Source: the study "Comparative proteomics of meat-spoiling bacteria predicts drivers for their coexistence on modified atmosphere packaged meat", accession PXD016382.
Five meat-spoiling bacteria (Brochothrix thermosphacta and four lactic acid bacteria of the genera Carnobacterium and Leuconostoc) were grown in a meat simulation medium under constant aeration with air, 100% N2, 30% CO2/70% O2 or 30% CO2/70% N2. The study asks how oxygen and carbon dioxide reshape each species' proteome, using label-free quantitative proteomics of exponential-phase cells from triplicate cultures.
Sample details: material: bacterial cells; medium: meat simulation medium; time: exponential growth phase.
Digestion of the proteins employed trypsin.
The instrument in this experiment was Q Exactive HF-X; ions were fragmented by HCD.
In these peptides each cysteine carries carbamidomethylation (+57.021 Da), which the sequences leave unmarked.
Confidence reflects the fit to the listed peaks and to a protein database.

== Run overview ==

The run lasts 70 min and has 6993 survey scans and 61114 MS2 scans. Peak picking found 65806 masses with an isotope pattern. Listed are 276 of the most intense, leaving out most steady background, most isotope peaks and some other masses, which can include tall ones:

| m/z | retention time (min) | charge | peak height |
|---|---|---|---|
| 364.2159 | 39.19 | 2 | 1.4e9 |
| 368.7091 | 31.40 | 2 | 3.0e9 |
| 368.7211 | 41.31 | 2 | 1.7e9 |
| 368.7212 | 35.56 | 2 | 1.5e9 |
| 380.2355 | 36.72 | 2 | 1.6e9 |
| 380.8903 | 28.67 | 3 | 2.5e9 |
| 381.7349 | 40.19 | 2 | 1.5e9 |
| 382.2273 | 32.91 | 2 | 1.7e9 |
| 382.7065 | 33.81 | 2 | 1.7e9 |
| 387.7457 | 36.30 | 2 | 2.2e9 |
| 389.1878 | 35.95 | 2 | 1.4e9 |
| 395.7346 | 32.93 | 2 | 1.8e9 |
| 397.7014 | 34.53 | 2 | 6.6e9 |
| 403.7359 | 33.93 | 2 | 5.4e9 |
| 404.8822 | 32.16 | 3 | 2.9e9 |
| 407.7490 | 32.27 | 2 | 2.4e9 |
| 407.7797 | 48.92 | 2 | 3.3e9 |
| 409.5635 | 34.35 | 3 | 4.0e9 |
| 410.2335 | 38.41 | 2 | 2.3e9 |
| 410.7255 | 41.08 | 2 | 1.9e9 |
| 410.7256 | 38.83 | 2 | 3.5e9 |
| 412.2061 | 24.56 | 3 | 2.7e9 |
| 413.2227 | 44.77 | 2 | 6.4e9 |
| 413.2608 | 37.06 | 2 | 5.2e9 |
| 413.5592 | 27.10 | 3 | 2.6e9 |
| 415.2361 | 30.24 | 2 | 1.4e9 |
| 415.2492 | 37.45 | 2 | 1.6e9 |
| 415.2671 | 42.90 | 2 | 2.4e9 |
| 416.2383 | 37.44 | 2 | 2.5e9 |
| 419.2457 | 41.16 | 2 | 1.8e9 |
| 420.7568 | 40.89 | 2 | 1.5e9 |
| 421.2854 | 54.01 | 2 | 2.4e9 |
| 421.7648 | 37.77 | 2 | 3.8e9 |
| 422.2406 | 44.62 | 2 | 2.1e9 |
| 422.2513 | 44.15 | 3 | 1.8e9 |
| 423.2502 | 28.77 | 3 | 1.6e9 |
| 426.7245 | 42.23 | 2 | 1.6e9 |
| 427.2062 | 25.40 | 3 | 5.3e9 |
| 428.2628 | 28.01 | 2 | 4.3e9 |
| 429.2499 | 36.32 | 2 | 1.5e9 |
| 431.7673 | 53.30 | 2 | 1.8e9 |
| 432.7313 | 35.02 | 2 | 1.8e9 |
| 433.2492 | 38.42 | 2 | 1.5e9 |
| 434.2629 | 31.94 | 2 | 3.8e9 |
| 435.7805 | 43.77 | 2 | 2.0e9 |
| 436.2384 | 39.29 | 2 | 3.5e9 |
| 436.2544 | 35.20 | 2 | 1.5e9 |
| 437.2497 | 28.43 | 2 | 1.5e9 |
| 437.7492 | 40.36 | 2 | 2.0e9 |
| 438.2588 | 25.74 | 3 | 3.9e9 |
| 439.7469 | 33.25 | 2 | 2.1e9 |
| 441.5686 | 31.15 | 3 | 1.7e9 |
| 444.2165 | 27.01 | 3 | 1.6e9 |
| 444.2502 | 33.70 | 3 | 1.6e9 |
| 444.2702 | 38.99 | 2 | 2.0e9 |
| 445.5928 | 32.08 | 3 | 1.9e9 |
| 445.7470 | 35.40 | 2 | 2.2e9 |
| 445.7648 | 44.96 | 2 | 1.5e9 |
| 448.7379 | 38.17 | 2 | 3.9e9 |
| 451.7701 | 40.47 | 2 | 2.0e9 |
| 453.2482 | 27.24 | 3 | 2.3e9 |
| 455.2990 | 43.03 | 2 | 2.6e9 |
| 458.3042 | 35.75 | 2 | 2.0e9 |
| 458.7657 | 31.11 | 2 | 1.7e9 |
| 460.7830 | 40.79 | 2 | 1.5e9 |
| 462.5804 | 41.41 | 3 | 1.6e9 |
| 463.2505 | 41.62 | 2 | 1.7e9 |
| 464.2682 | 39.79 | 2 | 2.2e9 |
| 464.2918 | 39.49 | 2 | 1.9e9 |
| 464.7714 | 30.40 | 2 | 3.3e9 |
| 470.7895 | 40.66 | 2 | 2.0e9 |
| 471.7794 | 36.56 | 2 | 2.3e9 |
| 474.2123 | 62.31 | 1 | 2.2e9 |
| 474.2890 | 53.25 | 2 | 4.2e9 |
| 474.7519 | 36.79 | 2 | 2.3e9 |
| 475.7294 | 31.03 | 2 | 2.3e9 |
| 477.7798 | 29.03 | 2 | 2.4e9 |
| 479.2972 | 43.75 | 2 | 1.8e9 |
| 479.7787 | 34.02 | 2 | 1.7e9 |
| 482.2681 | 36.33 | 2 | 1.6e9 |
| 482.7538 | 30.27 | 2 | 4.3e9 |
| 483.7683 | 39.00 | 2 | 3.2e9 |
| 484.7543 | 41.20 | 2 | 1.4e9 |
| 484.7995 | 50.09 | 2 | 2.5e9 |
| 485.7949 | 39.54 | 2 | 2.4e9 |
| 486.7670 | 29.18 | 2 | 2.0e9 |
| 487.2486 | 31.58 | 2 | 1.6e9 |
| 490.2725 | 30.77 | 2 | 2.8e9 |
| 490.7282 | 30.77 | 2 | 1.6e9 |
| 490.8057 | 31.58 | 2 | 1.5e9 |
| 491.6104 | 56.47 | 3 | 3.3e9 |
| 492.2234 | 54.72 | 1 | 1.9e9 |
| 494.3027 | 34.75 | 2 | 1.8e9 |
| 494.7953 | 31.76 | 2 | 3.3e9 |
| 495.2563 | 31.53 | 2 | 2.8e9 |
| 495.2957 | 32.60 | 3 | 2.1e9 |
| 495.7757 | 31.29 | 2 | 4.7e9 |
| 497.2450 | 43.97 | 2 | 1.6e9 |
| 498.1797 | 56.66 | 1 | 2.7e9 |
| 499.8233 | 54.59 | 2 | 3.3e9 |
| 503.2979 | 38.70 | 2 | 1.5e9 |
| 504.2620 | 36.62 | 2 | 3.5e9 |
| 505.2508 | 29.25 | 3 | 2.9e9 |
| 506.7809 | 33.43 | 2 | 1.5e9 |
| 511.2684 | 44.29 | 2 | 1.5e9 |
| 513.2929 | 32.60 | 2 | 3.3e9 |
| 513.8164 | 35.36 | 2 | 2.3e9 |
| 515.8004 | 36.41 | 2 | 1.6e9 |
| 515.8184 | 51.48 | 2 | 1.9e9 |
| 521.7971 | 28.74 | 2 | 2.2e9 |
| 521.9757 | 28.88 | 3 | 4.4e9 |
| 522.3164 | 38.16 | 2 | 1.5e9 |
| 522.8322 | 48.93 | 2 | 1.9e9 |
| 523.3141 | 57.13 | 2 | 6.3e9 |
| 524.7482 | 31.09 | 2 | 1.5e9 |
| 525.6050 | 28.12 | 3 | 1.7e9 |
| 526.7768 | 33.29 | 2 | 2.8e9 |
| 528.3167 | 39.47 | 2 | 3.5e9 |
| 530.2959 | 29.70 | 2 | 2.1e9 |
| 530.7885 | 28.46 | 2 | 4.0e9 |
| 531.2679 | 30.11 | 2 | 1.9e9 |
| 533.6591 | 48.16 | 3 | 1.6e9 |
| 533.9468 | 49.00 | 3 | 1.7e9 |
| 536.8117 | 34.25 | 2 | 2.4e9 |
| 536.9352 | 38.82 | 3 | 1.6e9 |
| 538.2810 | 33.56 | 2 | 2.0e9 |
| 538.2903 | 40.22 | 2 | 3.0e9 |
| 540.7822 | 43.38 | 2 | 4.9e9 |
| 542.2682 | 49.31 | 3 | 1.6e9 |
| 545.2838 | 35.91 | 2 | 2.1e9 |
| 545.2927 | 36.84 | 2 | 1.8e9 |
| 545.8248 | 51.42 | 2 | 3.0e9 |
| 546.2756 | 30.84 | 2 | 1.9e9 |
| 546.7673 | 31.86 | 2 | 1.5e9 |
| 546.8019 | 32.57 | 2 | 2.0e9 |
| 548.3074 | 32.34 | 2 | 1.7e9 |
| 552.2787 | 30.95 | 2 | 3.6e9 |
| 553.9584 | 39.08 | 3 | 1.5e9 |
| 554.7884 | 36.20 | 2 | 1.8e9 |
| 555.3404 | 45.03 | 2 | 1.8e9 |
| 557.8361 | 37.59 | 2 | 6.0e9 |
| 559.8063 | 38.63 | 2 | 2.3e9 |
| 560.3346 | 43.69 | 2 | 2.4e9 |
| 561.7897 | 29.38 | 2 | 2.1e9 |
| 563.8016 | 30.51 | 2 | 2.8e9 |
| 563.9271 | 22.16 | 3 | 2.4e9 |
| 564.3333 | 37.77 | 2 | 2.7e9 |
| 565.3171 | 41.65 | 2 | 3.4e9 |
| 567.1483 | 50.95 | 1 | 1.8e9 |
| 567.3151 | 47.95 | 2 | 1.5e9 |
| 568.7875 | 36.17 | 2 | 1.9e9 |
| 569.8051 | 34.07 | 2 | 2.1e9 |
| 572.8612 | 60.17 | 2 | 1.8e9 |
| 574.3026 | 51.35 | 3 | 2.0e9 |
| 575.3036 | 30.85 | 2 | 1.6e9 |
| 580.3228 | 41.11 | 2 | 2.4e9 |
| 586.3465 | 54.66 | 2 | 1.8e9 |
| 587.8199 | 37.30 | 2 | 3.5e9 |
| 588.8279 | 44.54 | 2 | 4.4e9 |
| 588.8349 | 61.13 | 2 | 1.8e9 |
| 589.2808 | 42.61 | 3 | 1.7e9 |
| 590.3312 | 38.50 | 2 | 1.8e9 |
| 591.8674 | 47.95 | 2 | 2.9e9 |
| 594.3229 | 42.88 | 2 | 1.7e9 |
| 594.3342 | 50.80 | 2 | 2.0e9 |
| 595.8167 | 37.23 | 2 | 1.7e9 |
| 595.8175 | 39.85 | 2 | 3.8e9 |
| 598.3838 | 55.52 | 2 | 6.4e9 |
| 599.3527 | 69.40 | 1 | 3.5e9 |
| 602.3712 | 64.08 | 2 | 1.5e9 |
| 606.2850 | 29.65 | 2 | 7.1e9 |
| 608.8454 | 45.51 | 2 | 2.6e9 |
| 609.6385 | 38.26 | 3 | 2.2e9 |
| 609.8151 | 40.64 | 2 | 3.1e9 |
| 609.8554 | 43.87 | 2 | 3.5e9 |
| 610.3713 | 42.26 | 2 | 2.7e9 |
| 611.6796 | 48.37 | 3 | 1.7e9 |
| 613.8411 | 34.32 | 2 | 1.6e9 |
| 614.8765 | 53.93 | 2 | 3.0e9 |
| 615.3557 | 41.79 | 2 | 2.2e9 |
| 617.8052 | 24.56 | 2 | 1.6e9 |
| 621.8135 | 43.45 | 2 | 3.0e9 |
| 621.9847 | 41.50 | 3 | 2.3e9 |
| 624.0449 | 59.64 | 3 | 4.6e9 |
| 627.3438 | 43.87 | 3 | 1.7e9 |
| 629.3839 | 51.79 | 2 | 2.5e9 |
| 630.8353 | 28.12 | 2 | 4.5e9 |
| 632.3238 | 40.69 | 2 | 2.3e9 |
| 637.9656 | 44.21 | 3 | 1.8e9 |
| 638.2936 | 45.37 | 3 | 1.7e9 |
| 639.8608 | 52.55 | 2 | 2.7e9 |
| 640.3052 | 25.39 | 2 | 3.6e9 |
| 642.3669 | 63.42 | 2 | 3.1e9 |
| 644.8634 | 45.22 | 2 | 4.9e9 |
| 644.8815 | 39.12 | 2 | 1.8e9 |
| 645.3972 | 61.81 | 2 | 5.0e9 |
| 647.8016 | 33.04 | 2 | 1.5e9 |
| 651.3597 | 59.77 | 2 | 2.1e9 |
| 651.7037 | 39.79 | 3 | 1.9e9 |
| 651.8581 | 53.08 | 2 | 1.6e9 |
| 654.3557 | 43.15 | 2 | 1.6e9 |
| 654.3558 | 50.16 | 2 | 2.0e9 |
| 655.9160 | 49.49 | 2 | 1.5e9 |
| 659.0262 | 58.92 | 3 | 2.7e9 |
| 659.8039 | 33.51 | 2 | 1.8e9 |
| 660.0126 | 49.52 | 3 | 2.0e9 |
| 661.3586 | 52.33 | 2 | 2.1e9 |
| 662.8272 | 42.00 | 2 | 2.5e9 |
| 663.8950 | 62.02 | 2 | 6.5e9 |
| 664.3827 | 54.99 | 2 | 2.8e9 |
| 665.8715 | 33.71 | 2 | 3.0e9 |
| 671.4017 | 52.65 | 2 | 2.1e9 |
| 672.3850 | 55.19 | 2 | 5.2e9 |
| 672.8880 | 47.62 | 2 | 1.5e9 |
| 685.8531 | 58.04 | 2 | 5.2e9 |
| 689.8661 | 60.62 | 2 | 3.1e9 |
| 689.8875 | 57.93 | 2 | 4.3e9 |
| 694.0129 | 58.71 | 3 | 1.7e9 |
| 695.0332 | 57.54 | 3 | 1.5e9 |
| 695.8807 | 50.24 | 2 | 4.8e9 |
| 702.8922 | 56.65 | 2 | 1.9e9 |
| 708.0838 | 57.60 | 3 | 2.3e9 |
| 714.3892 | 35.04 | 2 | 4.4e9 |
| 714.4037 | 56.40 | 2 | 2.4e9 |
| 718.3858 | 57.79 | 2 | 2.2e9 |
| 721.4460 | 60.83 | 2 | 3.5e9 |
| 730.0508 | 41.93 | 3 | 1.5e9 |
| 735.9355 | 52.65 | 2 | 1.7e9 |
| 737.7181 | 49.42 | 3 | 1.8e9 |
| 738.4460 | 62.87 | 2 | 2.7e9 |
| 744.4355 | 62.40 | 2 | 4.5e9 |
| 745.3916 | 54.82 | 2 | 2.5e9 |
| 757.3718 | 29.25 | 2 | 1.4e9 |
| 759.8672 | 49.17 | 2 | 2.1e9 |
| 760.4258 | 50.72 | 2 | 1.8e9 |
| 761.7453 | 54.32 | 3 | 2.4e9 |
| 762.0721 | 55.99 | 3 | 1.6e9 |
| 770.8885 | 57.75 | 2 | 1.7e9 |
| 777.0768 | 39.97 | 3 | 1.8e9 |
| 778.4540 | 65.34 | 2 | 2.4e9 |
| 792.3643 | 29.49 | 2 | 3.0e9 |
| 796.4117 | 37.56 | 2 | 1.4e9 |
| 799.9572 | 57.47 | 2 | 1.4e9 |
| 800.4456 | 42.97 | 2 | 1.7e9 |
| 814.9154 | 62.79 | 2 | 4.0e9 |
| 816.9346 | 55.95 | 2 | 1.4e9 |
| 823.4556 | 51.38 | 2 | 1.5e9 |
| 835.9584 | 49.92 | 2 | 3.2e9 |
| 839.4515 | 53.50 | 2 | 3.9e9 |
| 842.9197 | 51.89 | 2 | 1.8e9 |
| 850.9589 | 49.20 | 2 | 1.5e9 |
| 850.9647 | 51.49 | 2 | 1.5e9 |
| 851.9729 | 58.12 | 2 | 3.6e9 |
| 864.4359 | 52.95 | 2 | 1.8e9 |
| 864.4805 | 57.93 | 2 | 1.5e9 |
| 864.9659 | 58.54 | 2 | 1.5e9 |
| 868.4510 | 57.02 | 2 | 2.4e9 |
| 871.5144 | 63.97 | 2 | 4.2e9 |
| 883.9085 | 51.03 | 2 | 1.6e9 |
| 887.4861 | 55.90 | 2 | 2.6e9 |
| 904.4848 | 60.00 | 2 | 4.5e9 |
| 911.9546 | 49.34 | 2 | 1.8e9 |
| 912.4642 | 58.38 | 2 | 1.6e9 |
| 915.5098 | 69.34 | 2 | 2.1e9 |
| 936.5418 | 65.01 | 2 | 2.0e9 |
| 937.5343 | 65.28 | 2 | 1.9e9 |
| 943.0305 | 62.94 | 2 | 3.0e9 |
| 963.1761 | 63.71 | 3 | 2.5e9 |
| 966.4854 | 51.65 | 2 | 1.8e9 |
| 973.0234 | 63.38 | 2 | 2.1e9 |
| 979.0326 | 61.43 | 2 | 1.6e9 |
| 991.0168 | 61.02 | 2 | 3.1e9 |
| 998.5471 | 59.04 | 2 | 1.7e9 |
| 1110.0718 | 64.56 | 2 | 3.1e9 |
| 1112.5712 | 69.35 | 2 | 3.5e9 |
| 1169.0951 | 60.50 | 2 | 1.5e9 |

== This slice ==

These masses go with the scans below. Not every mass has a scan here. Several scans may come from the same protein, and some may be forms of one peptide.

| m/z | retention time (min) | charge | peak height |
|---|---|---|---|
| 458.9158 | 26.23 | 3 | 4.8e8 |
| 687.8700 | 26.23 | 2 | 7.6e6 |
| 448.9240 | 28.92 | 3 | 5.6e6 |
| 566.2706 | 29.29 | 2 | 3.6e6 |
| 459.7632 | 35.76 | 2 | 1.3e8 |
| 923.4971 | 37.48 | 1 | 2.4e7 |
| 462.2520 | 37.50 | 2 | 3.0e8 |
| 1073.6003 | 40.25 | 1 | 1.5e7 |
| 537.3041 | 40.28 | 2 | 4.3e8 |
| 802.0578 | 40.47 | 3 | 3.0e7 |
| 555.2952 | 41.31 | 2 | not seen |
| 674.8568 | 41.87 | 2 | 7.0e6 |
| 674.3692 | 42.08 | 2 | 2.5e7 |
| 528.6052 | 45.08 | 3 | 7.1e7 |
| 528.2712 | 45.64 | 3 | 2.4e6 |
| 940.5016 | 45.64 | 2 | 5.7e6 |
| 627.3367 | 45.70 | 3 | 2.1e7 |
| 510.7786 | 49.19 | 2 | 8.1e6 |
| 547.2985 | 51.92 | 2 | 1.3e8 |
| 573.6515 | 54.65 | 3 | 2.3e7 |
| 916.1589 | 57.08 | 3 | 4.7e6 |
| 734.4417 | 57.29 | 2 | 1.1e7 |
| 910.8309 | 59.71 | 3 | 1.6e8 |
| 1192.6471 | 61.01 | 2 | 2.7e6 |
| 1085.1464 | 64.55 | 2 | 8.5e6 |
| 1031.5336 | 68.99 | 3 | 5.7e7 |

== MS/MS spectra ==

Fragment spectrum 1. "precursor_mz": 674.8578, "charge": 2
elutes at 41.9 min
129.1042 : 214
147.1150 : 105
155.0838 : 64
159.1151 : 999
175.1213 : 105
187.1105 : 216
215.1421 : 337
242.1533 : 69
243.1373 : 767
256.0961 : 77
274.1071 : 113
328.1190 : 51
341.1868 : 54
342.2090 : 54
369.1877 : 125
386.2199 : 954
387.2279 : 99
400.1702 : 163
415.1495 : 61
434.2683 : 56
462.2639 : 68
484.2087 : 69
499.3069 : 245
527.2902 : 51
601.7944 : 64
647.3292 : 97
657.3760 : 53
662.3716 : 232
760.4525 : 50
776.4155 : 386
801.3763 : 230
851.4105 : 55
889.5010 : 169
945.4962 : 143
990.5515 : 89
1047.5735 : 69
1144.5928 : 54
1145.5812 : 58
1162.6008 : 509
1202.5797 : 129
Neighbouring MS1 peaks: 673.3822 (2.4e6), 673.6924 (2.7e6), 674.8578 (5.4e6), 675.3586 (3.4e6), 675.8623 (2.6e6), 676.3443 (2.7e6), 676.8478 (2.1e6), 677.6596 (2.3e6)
Ranking:
1. SVN(deam)GTLNYIPNR - very strong, 99%
Annotated peaks: 159.12 a2; 175.12 y1; 187.11 b2; 215.14 internal-TL; 256.10 internal-N(deam)GT-H2O; 274.11 internal-N(deam)GT; 386.22 y3; 499.31 y4; 662.37 y5; 776.42 y6; 889.50 y7; 990.55 y8; 1047.57 y9; 1144.59 y10-H2O; 1145.58 y10-NH3; 1162.60 y10

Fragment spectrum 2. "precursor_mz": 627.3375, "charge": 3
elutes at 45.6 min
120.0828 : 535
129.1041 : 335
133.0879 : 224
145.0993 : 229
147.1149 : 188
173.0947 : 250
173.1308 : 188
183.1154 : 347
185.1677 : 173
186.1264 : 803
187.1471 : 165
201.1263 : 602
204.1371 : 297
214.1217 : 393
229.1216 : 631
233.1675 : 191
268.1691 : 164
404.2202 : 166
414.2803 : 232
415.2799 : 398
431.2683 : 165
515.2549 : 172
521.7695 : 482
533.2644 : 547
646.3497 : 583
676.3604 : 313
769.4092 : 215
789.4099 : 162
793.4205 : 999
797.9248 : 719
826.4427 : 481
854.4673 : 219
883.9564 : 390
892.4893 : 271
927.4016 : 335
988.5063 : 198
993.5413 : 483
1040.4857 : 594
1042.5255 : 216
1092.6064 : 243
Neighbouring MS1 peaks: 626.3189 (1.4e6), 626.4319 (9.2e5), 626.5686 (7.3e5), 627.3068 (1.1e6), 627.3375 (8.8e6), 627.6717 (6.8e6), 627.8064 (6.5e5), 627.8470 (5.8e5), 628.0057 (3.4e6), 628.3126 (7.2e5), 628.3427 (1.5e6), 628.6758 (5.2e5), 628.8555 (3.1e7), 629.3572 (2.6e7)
Ranking:
1. LDSTENKVTVFIEQEK - very strong, 99%
Annotated peaks: 120.08 immonium F; 129.10 y1-H2O; 147.11 y1; 201.13 a2; 229.12 b2; 404.22 y3; 515.25 y4-H2O; 533.26 y4; 646.35 y5; 793.42 y6; 826.44 y14++; 883.96 y15++; 892.49 y7; 988.51 b9; 993.54 y8; 1092.61 y9

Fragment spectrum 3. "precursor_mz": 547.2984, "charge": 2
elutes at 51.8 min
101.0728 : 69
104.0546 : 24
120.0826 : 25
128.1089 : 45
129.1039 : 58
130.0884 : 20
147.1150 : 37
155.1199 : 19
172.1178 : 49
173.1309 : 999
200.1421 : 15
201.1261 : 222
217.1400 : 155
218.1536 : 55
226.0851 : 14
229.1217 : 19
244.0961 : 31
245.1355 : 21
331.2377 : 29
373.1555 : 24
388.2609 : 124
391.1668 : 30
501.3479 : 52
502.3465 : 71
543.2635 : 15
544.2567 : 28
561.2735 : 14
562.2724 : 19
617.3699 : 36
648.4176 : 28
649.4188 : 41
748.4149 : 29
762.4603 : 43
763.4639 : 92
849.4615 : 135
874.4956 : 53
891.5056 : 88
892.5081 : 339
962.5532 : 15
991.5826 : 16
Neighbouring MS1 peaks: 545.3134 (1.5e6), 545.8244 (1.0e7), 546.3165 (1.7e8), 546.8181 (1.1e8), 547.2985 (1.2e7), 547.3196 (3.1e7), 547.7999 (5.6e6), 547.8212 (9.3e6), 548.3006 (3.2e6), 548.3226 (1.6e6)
Ranking:
1. MITMDTIIR - strong, 90%
Annotated peaks: 104.05 immonium M; 217.14 a2; 245.14 b2; 502.35 y4; 617.37 y5; 748.41 y6; 849.46 y7; 962.55 y8
Further peaks fit a co-eluting peptide: TVENFLGLAK/2 at m/z 546.32, with 147.12 y1; 201.13 b2; 218.15 y2; 331.24 y3; 388.26 y4; 501.35 y5; 648.42 y6; 762.46 y7; 891.51 y8

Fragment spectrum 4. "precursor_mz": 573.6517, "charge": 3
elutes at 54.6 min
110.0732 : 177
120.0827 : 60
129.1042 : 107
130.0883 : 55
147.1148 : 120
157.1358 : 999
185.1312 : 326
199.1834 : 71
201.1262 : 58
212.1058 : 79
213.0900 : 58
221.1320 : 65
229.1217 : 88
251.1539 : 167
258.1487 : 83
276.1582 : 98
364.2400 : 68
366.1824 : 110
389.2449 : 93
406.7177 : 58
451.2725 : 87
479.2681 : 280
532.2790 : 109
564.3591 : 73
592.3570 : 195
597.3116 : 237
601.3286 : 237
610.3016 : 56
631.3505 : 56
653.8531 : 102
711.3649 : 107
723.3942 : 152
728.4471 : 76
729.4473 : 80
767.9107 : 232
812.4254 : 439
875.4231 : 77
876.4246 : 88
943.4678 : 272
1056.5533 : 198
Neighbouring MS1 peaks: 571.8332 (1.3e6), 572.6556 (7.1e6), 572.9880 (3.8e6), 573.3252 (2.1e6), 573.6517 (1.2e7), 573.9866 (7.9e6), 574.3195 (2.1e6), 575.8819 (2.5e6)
Ranking:
1. ALIDIHLMPNPDIEK - very strong, 99%
Annotated peaks: 110.07 immonium H; 129.10 y1-H2O; 130.09 y1-NH3; 147.11 y1; 157.14 a2; 185.13 b2; 201.13 internal-ID-CO; 212.11 internal-PN; 213.09 internal-PD; 229.12 internal-ID; 251.15 internal-IH; 258.15 y2-H2O; 276.16 y2; 364.24 internal-IHL; 366.18 internal-DIH; 389.24 y3; 406.72 y7++; 479.27 internal-IDIH; 597.31 y10++; 601.33 y5; 653.85 y11++; 711.36 y12++; 767.91 y13++; 812.43 y7; 943.47 y8; 1056.55 y9
Further peaks fit a co-eluting peptide: FKIEPIIDEVANAEK/3 at m/z 572.65, with 532.28 y5; 631.35 y6; 728.45 b6; 875.42 y8

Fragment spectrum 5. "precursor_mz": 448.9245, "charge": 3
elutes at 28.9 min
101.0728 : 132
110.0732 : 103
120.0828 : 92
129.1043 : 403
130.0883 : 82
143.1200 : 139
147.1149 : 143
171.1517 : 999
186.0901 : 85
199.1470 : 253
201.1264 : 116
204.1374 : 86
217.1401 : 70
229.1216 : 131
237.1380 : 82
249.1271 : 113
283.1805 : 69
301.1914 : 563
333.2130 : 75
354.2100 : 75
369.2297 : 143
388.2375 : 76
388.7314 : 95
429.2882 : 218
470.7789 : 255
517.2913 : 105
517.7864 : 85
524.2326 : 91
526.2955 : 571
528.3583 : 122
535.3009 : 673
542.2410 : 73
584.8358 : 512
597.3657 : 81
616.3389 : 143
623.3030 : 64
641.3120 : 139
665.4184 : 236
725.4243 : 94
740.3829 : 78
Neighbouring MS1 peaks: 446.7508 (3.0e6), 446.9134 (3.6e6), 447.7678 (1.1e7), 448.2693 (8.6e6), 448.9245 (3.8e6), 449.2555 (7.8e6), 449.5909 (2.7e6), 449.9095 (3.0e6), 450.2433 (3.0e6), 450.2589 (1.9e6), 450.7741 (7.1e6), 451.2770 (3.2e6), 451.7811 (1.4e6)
Ranking:
1. IDKLNDKELEK - strong, 90%
Annotated peaks: 130.09 y1-NH3; 147.11 y1; 201.13 a2; 229.12 b2; 526.30 b9-H2O++; 535.30 b9++; 616.34 y10++

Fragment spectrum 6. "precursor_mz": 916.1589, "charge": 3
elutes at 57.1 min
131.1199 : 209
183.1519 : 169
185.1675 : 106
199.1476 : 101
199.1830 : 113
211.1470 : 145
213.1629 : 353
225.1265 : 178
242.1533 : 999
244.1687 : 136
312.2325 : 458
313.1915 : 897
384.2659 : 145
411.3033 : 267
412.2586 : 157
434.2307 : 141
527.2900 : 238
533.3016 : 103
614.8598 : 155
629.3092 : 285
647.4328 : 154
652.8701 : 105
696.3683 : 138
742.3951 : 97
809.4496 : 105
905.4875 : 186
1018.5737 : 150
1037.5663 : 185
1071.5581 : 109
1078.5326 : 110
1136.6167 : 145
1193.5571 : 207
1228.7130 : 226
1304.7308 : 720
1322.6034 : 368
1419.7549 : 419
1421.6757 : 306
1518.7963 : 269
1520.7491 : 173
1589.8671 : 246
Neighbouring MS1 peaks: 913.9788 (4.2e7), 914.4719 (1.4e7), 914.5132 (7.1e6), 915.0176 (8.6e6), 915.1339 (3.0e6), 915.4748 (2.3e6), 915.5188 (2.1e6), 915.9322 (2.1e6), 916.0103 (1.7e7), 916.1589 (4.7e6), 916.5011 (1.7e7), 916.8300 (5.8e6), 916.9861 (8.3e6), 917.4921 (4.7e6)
Ranking:
1. IIAVHIPSDEQDAEPILSSIM(ox)INPK - weak, 60%
Annotated peaks: 199.18 a2; 244.17 y2; 614.86 y11++; 647.43 b6; 905.49 y8; 1018.57 y9; 1228.71 y11

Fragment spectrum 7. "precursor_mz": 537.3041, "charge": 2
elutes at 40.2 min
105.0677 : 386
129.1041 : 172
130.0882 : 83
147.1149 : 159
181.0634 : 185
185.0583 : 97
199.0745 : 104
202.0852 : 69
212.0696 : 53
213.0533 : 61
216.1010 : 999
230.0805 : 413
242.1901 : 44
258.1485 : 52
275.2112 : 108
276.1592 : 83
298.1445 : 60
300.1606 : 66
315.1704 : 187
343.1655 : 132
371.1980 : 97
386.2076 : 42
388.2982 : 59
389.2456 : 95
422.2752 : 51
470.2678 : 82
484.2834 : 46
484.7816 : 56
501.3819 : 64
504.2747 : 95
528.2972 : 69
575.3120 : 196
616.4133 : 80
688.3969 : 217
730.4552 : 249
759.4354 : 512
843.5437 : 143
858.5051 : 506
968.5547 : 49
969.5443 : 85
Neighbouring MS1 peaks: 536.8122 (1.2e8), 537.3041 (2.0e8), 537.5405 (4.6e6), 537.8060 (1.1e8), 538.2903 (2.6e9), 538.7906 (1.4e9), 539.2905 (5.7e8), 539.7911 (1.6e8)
Ranking:
1. SQVALADIEK - very strong, 99%
Annotated peaks: 129.10 y1-H2O; 130.09 y1-NH3; 147.11 y1; 199.07 b2-NH3; 216.10 b2; 258.15 y2-H2O; 276.16 y2; 298.14 b3-NH3; 300.16 internal-LAD; 315.17 b3; 371.20 internal-ALAD; 386.21 b4; 389.25 y3; 484.78 y9-H2O++; 504.27 y4; 528.30 precursor-H2O++; 575.31 y5; 688.40 y6; 759.44 y7; 858.51 y8; 968.55 y9-H2O; 969.54 y9-NH3
Further peaks fit a co-eluting peptide: DNLNDILKK/2 at m/z 536.81, with 230.08 b2; 275.21 y2; 343.17 b3; 388.30 y3; 501.38 y4; 616.41 y5; 730.46 y6; 843.54 y7

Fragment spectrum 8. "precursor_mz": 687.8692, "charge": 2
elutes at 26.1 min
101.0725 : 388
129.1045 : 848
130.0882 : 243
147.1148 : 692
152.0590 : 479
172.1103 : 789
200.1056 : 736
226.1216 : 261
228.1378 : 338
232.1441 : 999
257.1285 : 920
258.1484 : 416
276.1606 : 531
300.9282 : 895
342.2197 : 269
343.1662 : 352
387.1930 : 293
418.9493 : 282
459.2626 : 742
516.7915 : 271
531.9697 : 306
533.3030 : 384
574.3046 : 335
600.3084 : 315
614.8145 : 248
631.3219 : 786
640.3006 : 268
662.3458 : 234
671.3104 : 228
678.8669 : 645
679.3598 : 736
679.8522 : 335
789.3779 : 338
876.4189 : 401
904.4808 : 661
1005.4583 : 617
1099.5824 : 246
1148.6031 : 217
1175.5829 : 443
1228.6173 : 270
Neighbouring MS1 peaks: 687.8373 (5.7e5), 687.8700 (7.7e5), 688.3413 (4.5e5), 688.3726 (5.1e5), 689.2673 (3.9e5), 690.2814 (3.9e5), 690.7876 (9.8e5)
Ranking:
1. LNDKELEKEEK - very strong, 99%
Annotated peaks: 129.10 y1-H2O; 130.09 y1-NH3; 147.11 y1; 228.14 b2; 258.15 y2-H2O; 276.16 y2; 343.17 b3; 387.19 y3-H2O; 516.79 y8++; 533.30 y4; 574.30 y9++; 600.31 b5; 614.81 b10++; 631.32 y10++; 662.35 y5; 678.87 precursor-H2O++; 679.36 precursor-NH3++; 904.48 y7; 1099.58 b9; 1228.62 b10

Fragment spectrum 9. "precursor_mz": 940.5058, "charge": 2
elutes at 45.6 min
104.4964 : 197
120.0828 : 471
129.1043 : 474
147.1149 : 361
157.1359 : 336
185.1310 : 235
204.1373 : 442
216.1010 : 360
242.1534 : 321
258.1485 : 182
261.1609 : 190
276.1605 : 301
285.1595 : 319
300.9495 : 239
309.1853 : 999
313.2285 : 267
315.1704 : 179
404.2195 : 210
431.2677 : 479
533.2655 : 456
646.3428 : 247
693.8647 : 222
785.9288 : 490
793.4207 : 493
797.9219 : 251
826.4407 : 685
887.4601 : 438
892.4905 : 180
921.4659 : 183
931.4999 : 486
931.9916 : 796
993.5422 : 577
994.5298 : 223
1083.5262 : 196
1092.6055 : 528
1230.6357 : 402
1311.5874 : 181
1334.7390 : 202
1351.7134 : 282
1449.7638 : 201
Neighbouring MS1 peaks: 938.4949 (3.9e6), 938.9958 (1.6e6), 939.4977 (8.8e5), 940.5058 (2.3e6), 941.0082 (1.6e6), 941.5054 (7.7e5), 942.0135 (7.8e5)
Same neutral mass as scan 2, at another charge and at about the same time. The peaks in common include scan 2's y3, y4, y5, y6, y7, y8, y9 and y14++.
Ranking:
1. LDSTENKVTVFIEQEK - strong, 90%
Annotated peaks: 120.08 immonium F; 129.10 y1-H2O; 147.11 y1; 258.15 y2-H2O; 276.16 y2; 404.22 y3; 533.27 y4; 646.34 y5; 793.42 y6; 826.44 y14++; 887.46 b8; 892.49 y7; 931.50 precursor-H2O++; 931.99 precursor-NH3++; 993.54 y8; 1092.61 y9; 1334.74 y11

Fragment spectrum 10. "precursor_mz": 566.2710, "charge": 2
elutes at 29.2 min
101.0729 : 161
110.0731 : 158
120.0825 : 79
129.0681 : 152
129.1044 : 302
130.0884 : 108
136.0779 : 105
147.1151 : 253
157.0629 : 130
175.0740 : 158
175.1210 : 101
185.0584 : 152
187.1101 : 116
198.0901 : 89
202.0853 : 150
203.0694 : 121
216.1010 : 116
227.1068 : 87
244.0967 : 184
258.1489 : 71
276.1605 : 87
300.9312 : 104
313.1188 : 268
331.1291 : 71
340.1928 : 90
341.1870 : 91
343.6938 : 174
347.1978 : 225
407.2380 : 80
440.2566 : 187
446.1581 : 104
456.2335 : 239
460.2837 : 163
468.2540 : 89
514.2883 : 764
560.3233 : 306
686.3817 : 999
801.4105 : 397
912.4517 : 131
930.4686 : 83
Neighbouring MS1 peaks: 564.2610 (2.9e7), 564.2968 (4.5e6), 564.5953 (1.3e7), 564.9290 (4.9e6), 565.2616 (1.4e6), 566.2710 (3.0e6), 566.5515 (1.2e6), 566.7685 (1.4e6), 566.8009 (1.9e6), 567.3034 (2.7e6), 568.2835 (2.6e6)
Ranking:
1. N(deam)SQDPELAEK - strong, 95%
Annotated peaks: 101.07 immonium Q; 129.10 y1-H2O; 130.09 y1-NH3; 147.12 y1; 175.07 a2; 185.06 b2-H2O; 198.09 internal-SQ-H2O; 203.07 b2; 216.10 internal-SQ; 227.11 internal-PE; 244.10 internal-QD; 258.15 y2-H2O; 276.16 y2; 313.12 b3-H2O; 331.13 b3; 340.19 internal-PEL; 343.69 y6++; 347.20 y3; 446.16 b4; 456.23 y8-H2O++; 460.28 y4; 686.38 y6; 801.41 y7; 912.45 y8-NH3

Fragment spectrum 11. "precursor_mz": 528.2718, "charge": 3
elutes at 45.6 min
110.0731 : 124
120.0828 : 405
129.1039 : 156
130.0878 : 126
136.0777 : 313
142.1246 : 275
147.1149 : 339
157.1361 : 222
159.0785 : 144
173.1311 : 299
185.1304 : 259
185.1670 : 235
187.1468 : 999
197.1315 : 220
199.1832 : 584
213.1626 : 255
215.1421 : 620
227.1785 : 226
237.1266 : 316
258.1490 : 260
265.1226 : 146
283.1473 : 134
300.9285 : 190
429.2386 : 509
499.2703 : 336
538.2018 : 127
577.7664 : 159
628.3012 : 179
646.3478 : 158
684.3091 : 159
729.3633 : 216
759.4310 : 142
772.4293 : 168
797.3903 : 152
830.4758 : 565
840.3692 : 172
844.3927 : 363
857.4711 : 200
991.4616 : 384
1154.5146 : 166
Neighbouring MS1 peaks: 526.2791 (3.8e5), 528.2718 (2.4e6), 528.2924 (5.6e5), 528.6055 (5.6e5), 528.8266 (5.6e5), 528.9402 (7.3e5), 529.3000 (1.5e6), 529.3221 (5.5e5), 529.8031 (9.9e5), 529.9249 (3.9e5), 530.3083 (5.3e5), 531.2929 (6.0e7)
Ranking:
1. ITLTYFDTEGASHK - very strong, 99%
Annotated peaks: 110.07 immonium H; 120.08 immonium F; 129.10 y1-H2O; 130.09 y1-NH3; 136.08 immonium Y; 147.11 y1; 159.08 internal-AS; 187.15 a2; 197.13 b2-H2O; 215.14 b2; 237.13 internal-TY-CO; 265.12 internal-TY; 499.27 y5; 577.77 y10++; 729.36 y7; 844.39 y8; 991.46 y9

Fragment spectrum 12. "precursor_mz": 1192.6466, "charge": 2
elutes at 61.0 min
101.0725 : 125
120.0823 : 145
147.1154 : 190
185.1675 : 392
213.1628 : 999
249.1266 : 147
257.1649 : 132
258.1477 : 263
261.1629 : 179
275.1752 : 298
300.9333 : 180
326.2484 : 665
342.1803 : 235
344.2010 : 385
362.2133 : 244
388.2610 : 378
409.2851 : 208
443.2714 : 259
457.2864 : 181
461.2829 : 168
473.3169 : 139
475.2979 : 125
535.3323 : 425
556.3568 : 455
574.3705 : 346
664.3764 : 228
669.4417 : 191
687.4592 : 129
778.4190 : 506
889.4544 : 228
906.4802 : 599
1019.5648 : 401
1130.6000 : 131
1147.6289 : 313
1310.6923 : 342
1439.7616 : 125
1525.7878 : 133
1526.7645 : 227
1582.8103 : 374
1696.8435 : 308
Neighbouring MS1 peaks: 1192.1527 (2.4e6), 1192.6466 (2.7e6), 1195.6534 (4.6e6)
Ranking:
1. IVIFTLNGSQYQIQNEFLQK selected as M+1 - weak, 45%
2. IVIFTLN(deam)GSQYQIQNEFLQK - weak, 40%
The 1 Da shift has two readings: isotope or deamidation.
Annotated peaks under the best match: 101.07 immonium Q; 120.08 immonium F; 147.12 y1; 185.17 a2; 213.16 b2; 249.13 internal-FT; 257.16 y2-H2O; 258.15 y2-NH3; 261.16 internal-IF; 275.18 y2; 326.25 b3; 344.20 internal-IFT-H2O; 362.21 internal-IFT; 388.26 y3; 461.28 internal-VIFT; 473.32 b4; 475.30 internal-IFTL; 535.33 y4; 556.36 b5-H2O; 574.37 b5; 664.38 y5; 669.44 b6-H2O; 687.46 b6; 778.42 y6; 889.45 y7-NH3; 906.48 y7; 1019.56 y8; 1130.60 y9-NH3; 1147.63 y9; 1310.69 y10; 1525.79 y12; 1582.81 y13; 1696.84 y14

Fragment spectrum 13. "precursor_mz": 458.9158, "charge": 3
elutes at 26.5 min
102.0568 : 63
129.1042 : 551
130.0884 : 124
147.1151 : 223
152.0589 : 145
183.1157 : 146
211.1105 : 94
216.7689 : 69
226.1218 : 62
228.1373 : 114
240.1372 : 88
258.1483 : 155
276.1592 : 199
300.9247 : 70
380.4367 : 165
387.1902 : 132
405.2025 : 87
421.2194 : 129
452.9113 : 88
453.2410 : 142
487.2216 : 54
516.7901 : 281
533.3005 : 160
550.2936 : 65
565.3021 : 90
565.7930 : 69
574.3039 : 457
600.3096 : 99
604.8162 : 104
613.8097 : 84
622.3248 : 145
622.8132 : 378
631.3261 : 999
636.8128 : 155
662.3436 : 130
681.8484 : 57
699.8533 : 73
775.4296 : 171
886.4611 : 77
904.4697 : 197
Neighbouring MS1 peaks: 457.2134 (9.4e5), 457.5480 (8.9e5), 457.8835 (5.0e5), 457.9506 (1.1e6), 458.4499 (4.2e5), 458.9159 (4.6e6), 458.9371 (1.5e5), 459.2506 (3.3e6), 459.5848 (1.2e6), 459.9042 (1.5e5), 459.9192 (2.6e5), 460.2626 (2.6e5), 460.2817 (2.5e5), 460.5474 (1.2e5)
Same neutral mass as scan 8, at another charge and at about the same time. The peaks in common include that scan's y1, y2, y4, y5, y7, y8++, y9++ and y10++.
Ranking:
1. LNDKELEKEEK - very strong, 99%
Annotated peaks: 102.06 immonium E; 129.10 y1-H2O; 130.09 y1-NH3; 147.12 y1; 211.11 b2-NH3; 228.14 b2; 258.15 y2-H2O; 276.16 y2; 387.19 y3-H2O; 405.20 y3; 421.22 y10+++; 452.91 precursor-H2O+++; 453.24 precursor-NH3+++; 487.22 internal-NDKE; 516.79 y8++; 533.30 y4; 550.29 b9++; 565.30 y9-H2O++; 565.79 y9-NH3++; 574.30 y9++; 600.31 b5; 622.32 y10-H2O++; 622.81 y10-NH3++; 631.33 y10++; 662.34 y5; 775.43 y6; 886.46 y7-H2O; 904.47 y7

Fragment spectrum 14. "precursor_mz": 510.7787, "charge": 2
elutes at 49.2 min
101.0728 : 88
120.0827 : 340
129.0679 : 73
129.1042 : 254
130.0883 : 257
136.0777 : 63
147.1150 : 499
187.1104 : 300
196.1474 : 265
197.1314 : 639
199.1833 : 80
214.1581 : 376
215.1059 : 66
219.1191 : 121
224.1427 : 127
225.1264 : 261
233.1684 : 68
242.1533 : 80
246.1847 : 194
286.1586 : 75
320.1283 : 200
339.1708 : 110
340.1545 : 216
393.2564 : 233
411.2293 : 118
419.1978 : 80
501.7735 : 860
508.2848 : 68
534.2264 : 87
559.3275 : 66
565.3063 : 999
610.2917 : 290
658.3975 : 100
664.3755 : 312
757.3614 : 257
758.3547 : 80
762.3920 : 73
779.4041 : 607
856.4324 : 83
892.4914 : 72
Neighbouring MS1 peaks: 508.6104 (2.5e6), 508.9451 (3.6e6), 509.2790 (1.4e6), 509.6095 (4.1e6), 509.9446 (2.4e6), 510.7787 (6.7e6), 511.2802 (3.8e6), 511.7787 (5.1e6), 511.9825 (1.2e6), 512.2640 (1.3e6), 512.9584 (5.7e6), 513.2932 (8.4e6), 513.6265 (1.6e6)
Ranking:
1. QLDVGDFVK - very strong, 99%
Annotated peaks: 101.07 a1; 120.08 immonium F; 129.10 y1-H2O; 130.09 y1-NH3; 147.12 y1; 187.11 internal-DV-CO; 214.16 a2; 215.11 internal-DV; 224.14 b2-H2O; 225.13 b2-NH3; 242.15 b2; 246.18 y2; 320.13 internal-GDF; 339.17 b3-H2O; 340.15 b3-NH3; 393.26 y3; 419.20 internal-VGDF; 501.77 precursor-H2O++; 508.28 y4; 565.31 y5; 610.29 b6-H2O; 664.38 y6; 757.36 b7-H2O; 779.40 y7; 856.43 b8-H2O; 892.49 y8

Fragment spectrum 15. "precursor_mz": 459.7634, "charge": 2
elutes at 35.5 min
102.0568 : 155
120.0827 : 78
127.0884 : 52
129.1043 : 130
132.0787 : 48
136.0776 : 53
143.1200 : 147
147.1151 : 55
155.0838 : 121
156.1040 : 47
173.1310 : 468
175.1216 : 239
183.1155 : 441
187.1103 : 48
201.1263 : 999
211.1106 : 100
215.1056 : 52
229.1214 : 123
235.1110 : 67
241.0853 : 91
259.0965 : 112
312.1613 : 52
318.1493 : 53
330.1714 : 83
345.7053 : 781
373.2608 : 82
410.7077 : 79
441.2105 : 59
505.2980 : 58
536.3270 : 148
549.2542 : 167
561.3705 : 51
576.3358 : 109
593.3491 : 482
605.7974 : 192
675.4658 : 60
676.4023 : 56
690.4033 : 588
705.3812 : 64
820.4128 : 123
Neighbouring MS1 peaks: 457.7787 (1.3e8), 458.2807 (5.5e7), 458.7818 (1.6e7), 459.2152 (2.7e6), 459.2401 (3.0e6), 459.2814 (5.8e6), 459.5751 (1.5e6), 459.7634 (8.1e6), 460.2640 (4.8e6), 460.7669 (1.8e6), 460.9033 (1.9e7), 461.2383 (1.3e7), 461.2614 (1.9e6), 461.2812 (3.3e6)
Ranking:
1. EVPGYVVR - very strong, 99%
Annotated peaks: 102.06 a1; 127.09 internal-PG-CO; 136.08 immonium Y; 155.08 internal-PG; 175.12 y1; 201.13 a2; 211.11 b2-H2O; 229.12 b2; 318.15 internal-PGY; 345.71 y6++; 373.26 y3; 536.33 y4; 593.35 y5; 690.40 y6
Further peaks fit a co-eluting peptide: EVEVVDEAAMKR/3 at m/z 459.24, with 505.30 y4; 576.34 y5; 705.38 y6; 820.41 y7

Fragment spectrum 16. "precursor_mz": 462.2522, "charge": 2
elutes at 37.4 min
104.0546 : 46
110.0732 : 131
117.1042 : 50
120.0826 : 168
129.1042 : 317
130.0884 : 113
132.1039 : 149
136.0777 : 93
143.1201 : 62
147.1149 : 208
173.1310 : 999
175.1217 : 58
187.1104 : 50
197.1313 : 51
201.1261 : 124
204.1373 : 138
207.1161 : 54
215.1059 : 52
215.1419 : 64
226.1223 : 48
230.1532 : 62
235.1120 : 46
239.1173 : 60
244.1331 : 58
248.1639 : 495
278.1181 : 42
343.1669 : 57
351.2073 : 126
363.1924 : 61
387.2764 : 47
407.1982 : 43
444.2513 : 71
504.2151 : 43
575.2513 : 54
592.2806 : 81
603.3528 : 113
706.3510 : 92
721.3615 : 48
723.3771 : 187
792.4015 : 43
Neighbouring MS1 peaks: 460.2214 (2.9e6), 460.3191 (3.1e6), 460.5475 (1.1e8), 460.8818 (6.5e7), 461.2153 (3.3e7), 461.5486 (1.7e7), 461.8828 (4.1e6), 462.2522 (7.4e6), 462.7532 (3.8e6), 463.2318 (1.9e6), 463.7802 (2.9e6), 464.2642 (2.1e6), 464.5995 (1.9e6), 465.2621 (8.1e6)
Ranking:
1. SIDKYNAL - strong, 95%
Annotated peaks: 132.10 y1; 136.08 immonium Y; 173.13 a2; 201.13 b2; 407.20 internal-DKY; 444.25 b4; 706.35 y6-NH3; 721.36 b6; 723.38 y6; 792.40 b7

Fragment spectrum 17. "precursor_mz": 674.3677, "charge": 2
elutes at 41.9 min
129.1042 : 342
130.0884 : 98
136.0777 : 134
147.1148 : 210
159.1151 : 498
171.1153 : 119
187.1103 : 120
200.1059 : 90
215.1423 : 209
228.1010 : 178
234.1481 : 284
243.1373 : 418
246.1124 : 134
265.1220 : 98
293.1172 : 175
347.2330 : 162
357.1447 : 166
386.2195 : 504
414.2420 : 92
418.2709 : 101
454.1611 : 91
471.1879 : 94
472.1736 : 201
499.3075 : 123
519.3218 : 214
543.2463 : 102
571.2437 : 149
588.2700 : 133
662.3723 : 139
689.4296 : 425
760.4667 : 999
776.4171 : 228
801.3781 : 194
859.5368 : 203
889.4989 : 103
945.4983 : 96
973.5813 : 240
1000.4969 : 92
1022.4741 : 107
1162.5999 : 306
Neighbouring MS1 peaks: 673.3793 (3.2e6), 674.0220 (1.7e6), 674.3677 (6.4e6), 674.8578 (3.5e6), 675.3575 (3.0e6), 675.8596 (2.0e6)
Compared with scan 1, the neutral mass is about 0.98 Da lighter. Recurring here: that scan's b2, y3, y4, y5, y6 and y7.
Ranking:
1. SVNGTLNYIPNR - very strong, 99%
Annotated peaks: 136.08 immonium Y; 159.12 a2; 187.11 b2; 386.22 y3; 499.31 y4; 662.37 y5; 776.42 y6; 889.50 y7

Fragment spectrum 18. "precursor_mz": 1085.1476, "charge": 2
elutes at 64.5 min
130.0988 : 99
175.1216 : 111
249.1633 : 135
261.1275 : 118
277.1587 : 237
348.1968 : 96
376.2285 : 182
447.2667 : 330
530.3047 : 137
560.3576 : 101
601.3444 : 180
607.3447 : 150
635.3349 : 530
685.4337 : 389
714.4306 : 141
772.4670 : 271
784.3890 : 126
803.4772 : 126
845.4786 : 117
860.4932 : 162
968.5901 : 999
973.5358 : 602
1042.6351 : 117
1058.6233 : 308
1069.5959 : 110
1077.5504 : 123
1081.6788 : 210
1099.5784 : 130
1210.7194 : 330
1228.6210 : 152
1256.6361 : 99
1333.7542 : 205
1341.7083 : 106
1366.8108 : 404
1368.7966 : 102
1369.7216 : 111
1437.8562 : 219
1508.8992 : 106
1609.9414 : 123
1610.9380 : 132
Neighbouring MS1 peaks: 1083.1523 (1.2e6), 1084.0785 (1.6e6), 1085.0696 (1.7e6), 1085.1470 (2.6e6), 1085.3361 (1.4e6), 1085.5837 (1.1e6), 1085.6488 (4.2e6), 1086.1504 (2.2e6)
Ranking:
1. YIVALTAAGVEIPVSPLNLTK - very strong, 99%
Annotated peaks: 249.16 a2; 277.16 b2; 376.23 b3; 447.27 b4; 560.36 b5; 685.43 y6; 714.43 b7-H2O; 772.47 y7; 803.48 b8; 860.49 b9; 968.59 y9; 1081.68 y10; 1210.72 y11; 1366.81 y13; 1437.86 y14; 1508.90 y15; 1609.94 y16; 1610.94 y16 isotope

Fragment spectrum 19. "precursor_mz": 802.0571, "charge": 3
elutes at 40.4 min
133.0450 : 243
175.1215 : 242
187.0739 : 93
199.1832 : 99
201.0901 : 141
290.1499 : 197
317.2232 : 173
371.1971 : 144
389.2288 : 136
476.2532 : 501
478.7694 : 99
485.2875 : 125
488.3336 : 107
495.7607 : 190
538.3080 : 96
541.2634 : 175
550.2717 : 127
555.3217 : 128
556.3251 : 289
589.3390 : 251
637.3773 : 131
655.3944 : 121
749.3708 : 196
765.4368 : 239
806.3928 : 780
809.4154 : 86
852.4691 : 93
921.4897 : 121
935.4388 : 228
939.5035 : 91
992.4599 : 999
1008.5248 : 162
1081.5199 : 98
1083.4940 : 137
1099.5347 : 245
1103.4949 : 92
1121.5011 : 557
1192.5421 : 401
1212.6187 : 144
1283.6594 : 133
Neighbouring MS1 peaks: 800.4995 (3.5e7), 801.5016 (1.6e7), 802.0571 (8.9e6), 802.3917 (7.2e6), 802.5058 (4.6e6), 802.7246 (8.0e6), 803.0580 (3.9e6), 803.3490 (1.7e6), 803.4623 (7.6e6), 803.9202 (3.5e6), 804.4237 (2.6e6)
Ranking:
1. IISHSVQSSCLAEGEGCLSVDR - very strong, 99%
Annotated peaks: 133.05 immonium C(cam); 175.12 y1; 187.07 internal-EG; 199.18 a2; 201.09 internal-AE; 290.15 y2; 371.20 internal-LAEG; 476.25 y4; 538.31 b5; 541.26 b10-H2O++; 550.27 b10++; 589.34 y5; 637.38 b6; 749.37 y6; 765.44 b7; 806.39 y7; 852.47 b8; 921.49 b9-H2O; 935.44 y8; 939.50 b9; 992.46 y9; 1081.52 b10-H2O; 1099.53 b10; 1103.49 y10-H2O; 1121.50 y10; 1192.54 y11; 1212.62 b11; 1283.66 b12

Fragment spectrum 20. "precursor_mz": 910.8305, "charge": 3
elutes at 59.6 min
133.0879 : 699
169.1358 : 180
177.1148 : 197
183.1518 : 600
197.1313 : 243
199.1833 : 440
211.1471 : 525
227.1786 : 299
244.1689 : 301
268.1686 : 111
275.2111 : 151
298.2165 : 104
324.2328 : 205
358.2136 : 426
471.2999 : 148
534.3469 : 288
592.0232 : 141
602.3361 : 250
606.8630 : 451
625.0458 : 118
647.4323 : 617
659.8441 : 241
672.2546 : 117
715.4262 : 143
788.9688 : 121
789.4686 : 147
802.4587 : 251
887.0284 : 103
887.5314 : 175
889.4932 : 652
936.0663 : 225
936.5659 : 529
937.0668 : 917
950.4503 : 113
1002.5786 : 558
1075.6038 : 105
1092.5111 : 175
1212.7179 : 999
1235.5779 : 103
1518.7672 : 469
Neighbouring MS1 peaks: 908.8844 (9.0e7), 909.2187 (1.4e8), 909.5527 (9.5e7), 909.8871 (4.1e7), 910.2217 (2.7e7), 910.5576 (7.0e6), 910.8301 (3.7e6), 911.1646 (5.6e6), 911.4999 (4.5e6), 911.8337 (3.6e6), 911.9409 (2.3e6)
Ranking:
1. IIAVHIPSDEQDAEPILSSIMINPK - very strong, 99%
Annotated peaks: 183.15 internal-IP-CO; 199.18 a2; 211.15 internal-IP; 227.18 b2; 244.17 y2; 298.22 b3; 324.23 internal-PIL; 358.21 y3; 471.30 y4; 534.35 b5; 602.34 y5; 606.86 y11++; 647.43 b6; 659.84 b12++; 672.25 internal-PSDEQD; 715.43 y6; 802.46 y7; 889.49 y8; 1002.58 y9; 1212.72 y11; 1518.77 b14

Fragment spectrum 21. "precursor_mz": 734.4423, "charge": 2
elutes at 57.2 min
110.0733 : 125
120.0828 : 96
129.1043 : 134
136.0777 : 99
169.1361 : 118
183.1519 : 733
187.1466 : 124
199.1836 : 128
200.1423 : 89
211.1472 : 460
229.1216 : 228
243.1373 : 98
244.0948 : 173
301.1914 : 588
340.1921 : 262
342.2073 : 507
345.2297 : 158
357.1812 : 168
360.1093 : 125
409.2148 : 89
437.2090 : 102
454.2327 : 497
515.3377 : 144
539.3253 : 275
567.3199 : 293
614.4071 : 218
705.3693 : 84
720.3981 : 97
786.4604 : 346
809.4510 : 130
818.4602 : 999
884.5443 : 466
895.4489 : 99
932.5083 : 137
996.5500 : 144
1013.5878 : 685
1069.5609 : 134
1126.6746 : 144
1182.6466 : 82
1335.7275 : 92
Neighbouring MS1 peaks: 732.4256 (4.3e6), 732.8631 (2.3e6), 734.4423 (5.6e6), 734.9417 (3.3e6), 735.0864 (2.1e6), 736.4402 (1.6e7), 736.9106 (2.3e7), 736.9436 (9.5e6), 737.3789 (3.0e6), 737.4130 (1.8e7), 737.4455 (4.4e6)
Ranking:
1. LDLIEGNVVAVGLR - very strong, 99%
Annotated peaks: 229.12 b2; 342.21 b3; 345.23 y3; 515.34 y5; 614.41 y6; 884.54 y9; 1013.59 y10; 1126.67 y11

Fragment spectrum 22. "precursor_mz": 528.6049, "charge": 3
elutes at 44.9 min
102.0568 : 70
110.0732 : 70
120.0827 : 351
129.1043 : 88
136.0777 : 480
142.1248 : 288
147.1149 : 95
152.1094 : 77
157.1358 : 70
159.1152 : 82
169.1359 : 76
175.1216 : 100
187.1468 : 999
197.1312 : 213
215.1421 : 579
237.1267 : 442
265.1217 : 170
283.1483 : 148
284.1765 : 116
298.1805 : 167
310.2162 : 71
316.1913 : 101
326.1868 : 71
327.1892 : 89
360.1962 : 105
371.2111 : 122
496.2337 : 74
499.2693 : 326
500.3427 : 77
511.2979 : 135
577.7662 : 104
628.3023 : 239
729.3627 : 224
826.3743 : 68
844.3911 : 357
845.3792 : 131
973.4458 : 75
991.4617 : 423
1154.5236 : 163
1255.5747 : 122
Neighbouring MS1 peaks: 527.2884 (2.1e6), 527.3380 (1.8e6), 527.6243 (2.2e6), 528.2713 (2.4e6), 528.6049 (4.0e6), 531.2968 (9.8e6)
Ranking:
1. ITLTYFDTEGASHK selected as M+1 - very strong, 99%
Annotated peaks: 102.06 immonium E; 110.07 immonium H; 120.08 immonium F; 129.10 y1-H2O; 136.08 immonium Y; 147.11 y1; 187.15 a2; 197.13 b2-H2O; 215.14 b2; 237.13 internal-TY-CO; 265.12 internal-TY; 284.18 y2; 298.18 internal-TLT-H2O; 310.22 b3-H2O; 316.19 internal-TLT; 371.21 y3; 496.23 y9++; 499.27 y5; 577.77 y10++; 729.36 y7; 826.37 y8-H2O; 844.39 y8; 973.45 y9-H2O; 991.46 y9; 1154.52 y10; 1255.57 y11

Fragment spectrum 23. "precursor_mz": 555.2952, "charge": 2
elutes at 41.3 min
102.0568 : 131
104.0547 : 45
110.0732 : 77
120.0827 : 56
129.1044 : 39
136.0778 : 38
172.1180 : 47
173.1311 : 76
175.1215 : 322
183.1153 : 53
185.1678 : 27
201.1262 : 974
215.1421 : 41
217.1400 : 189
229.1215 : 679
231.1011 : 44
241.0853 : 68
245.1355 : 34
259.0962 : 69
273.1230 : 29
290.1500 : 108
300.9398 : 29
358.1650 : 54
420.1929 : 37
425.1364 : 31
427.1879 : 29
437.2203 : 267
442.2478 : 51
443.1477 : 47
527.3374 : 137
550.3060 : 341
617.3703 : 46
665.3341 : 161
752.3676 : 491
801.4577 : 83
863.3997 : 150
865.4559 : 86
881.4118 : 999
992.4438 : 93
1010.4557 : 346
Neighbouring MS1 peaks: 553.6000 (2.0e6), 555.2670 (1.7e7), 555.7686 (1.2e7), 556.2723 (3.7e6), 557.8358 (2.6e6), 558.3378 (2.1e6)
Compared with scan 3, this peptide measures about 15.99 Da heavier. Recurring here: that scan's b2 and y5. Moved by the same mass: that scan's y7 to 865.46.
Ranking:
1. MITM(ox)DTIIR - strong, 90%
Annotated peaks: 104.05 immonium M; 175.12 y1; 217.14 a2; 245.14 b2; 617.37 y5; 865.46 y7

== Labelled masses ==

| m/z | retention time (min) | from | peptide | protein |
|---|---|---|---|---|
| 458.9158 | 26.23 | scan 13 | LNDKELEKEEK | Uncharacterized protein (A0A7Z8G4F7) |
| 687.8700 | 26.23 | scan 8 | LNDKELEKEEK | Uncharacterized protein (A0A7Z8G4F7) |
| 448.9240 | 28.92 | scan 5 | IDKLNDKELEK | Uncharacterized protein (A0A7Z8G4F7) |
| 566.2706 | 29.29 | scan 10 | N(deam)SQDPELAEK | def |
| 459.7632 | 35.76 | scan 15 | EVPGYVVR | def |
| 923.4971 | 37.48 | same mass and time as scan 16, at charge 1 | SIDKYNAL | Uncharacterized protein (A0A7Z8G4F7) |
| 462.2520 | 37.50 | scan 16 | SIDKYNAL | Uncharacterized protein (A0A7Z8G4F7) |
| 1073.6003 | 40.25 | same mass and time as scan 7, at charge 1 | SQVALADIEK | Uncharacterized protein (A0A7Z8G4F7) |
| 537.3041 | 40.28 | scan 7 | SQVALADIEK | Uncharacterized protein (A0A7Z8G4F7) |
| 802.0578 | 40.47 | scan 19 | IISHSVQSSCLAEGEGCLSVDR | def |
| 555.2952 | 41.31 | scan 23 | MITM(ox)DTIIR | def |
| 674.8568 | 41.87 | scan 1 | SVN(deam)GTLNYIPNR | Mechanosensitive ion channel family protein (A0A2R8A1Q8) |
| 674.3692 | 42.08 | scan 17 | SVNGTLNYIPNR | Mechanosensitive ion channel family protein (A0A2R8A1Q8) |
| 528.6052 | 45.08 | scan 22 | ITLTYFDTEGASHK selected as M+1 | def |
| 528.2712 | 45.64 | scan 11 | ITLTYFDTEGASHK | def |
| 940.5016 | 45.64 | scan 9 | LDSTENKVTVFIEQEK | Uncharacterized protein (A0A7Z8G4F7) |
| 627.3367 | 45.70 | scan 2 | LDSTENKVTVFIEQEK | Uncharacterized protein (A0A7Z8G4F7) |
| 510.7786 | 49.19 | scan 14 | QLDVGDFVK | Mechanosensitive ion channel family protein (A0A2R8A1Q8) |
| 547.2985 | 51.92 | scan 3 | MITMDTIIR | def |
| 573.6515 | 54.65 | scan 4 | ALIDIHLMPNPDIEK | Mechanosensitive ion channel family protein (A0A2R8A1Q8) |
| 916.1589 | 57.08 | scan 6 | IIAVHIPSDEQDAEPILSSIM(ox)INPK (uncertain) | def, if the peptide is right |
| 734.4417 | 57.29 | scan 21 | LDLIEGNVVAVGLR | Mechanosensitive ion channel family protein (A0A2R8A1Q8) |
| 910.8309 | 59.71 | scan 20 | IIAVHIPSDEQDAEPILSSIMINPK | def |
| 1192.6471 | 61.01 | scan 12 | IVIFTLNGSQYQIQNEFLQK selected as M+1 (uncertain) | Mechanosensitive ion channel family protein (A0A2R8A1Q8) |
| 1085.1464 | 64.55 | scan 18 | YIVALTAAGVEIPVSPLNLTK | Mechanosensitive ion channel family protein (A0A2R8A1Q8) |
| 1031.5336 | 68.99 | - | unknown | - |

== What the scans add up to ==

- Scans 1, 4, 12, 14, 17, 18 and 21: 6 peptides of Mechanosensitive ion channel family protein (CKN69_12850, A0A2R8A1Q8). These scans cover residues 150-172, 178-189, 204-218 and 258-298 of its 298 residues.
- Scans 2, 5, 7, 8, 9, 13 and 16: 5 peptides of Uncharacterized protein (CKN69_11405, A0A7Z8G4F7). These scans cover residues 29-44, 59-72, 81-90 and 128-135 of its 135 residues.
- Scans 3, 10, 11, 15, 19, 20, 22 and 23: 6 peptides of Peptide deformylase (def, A0A7Z8CXL8). These scans cover residues 1-9, 43-52, 72-126 and 130-143 of its 186 residues. Scan 6 may belong here too.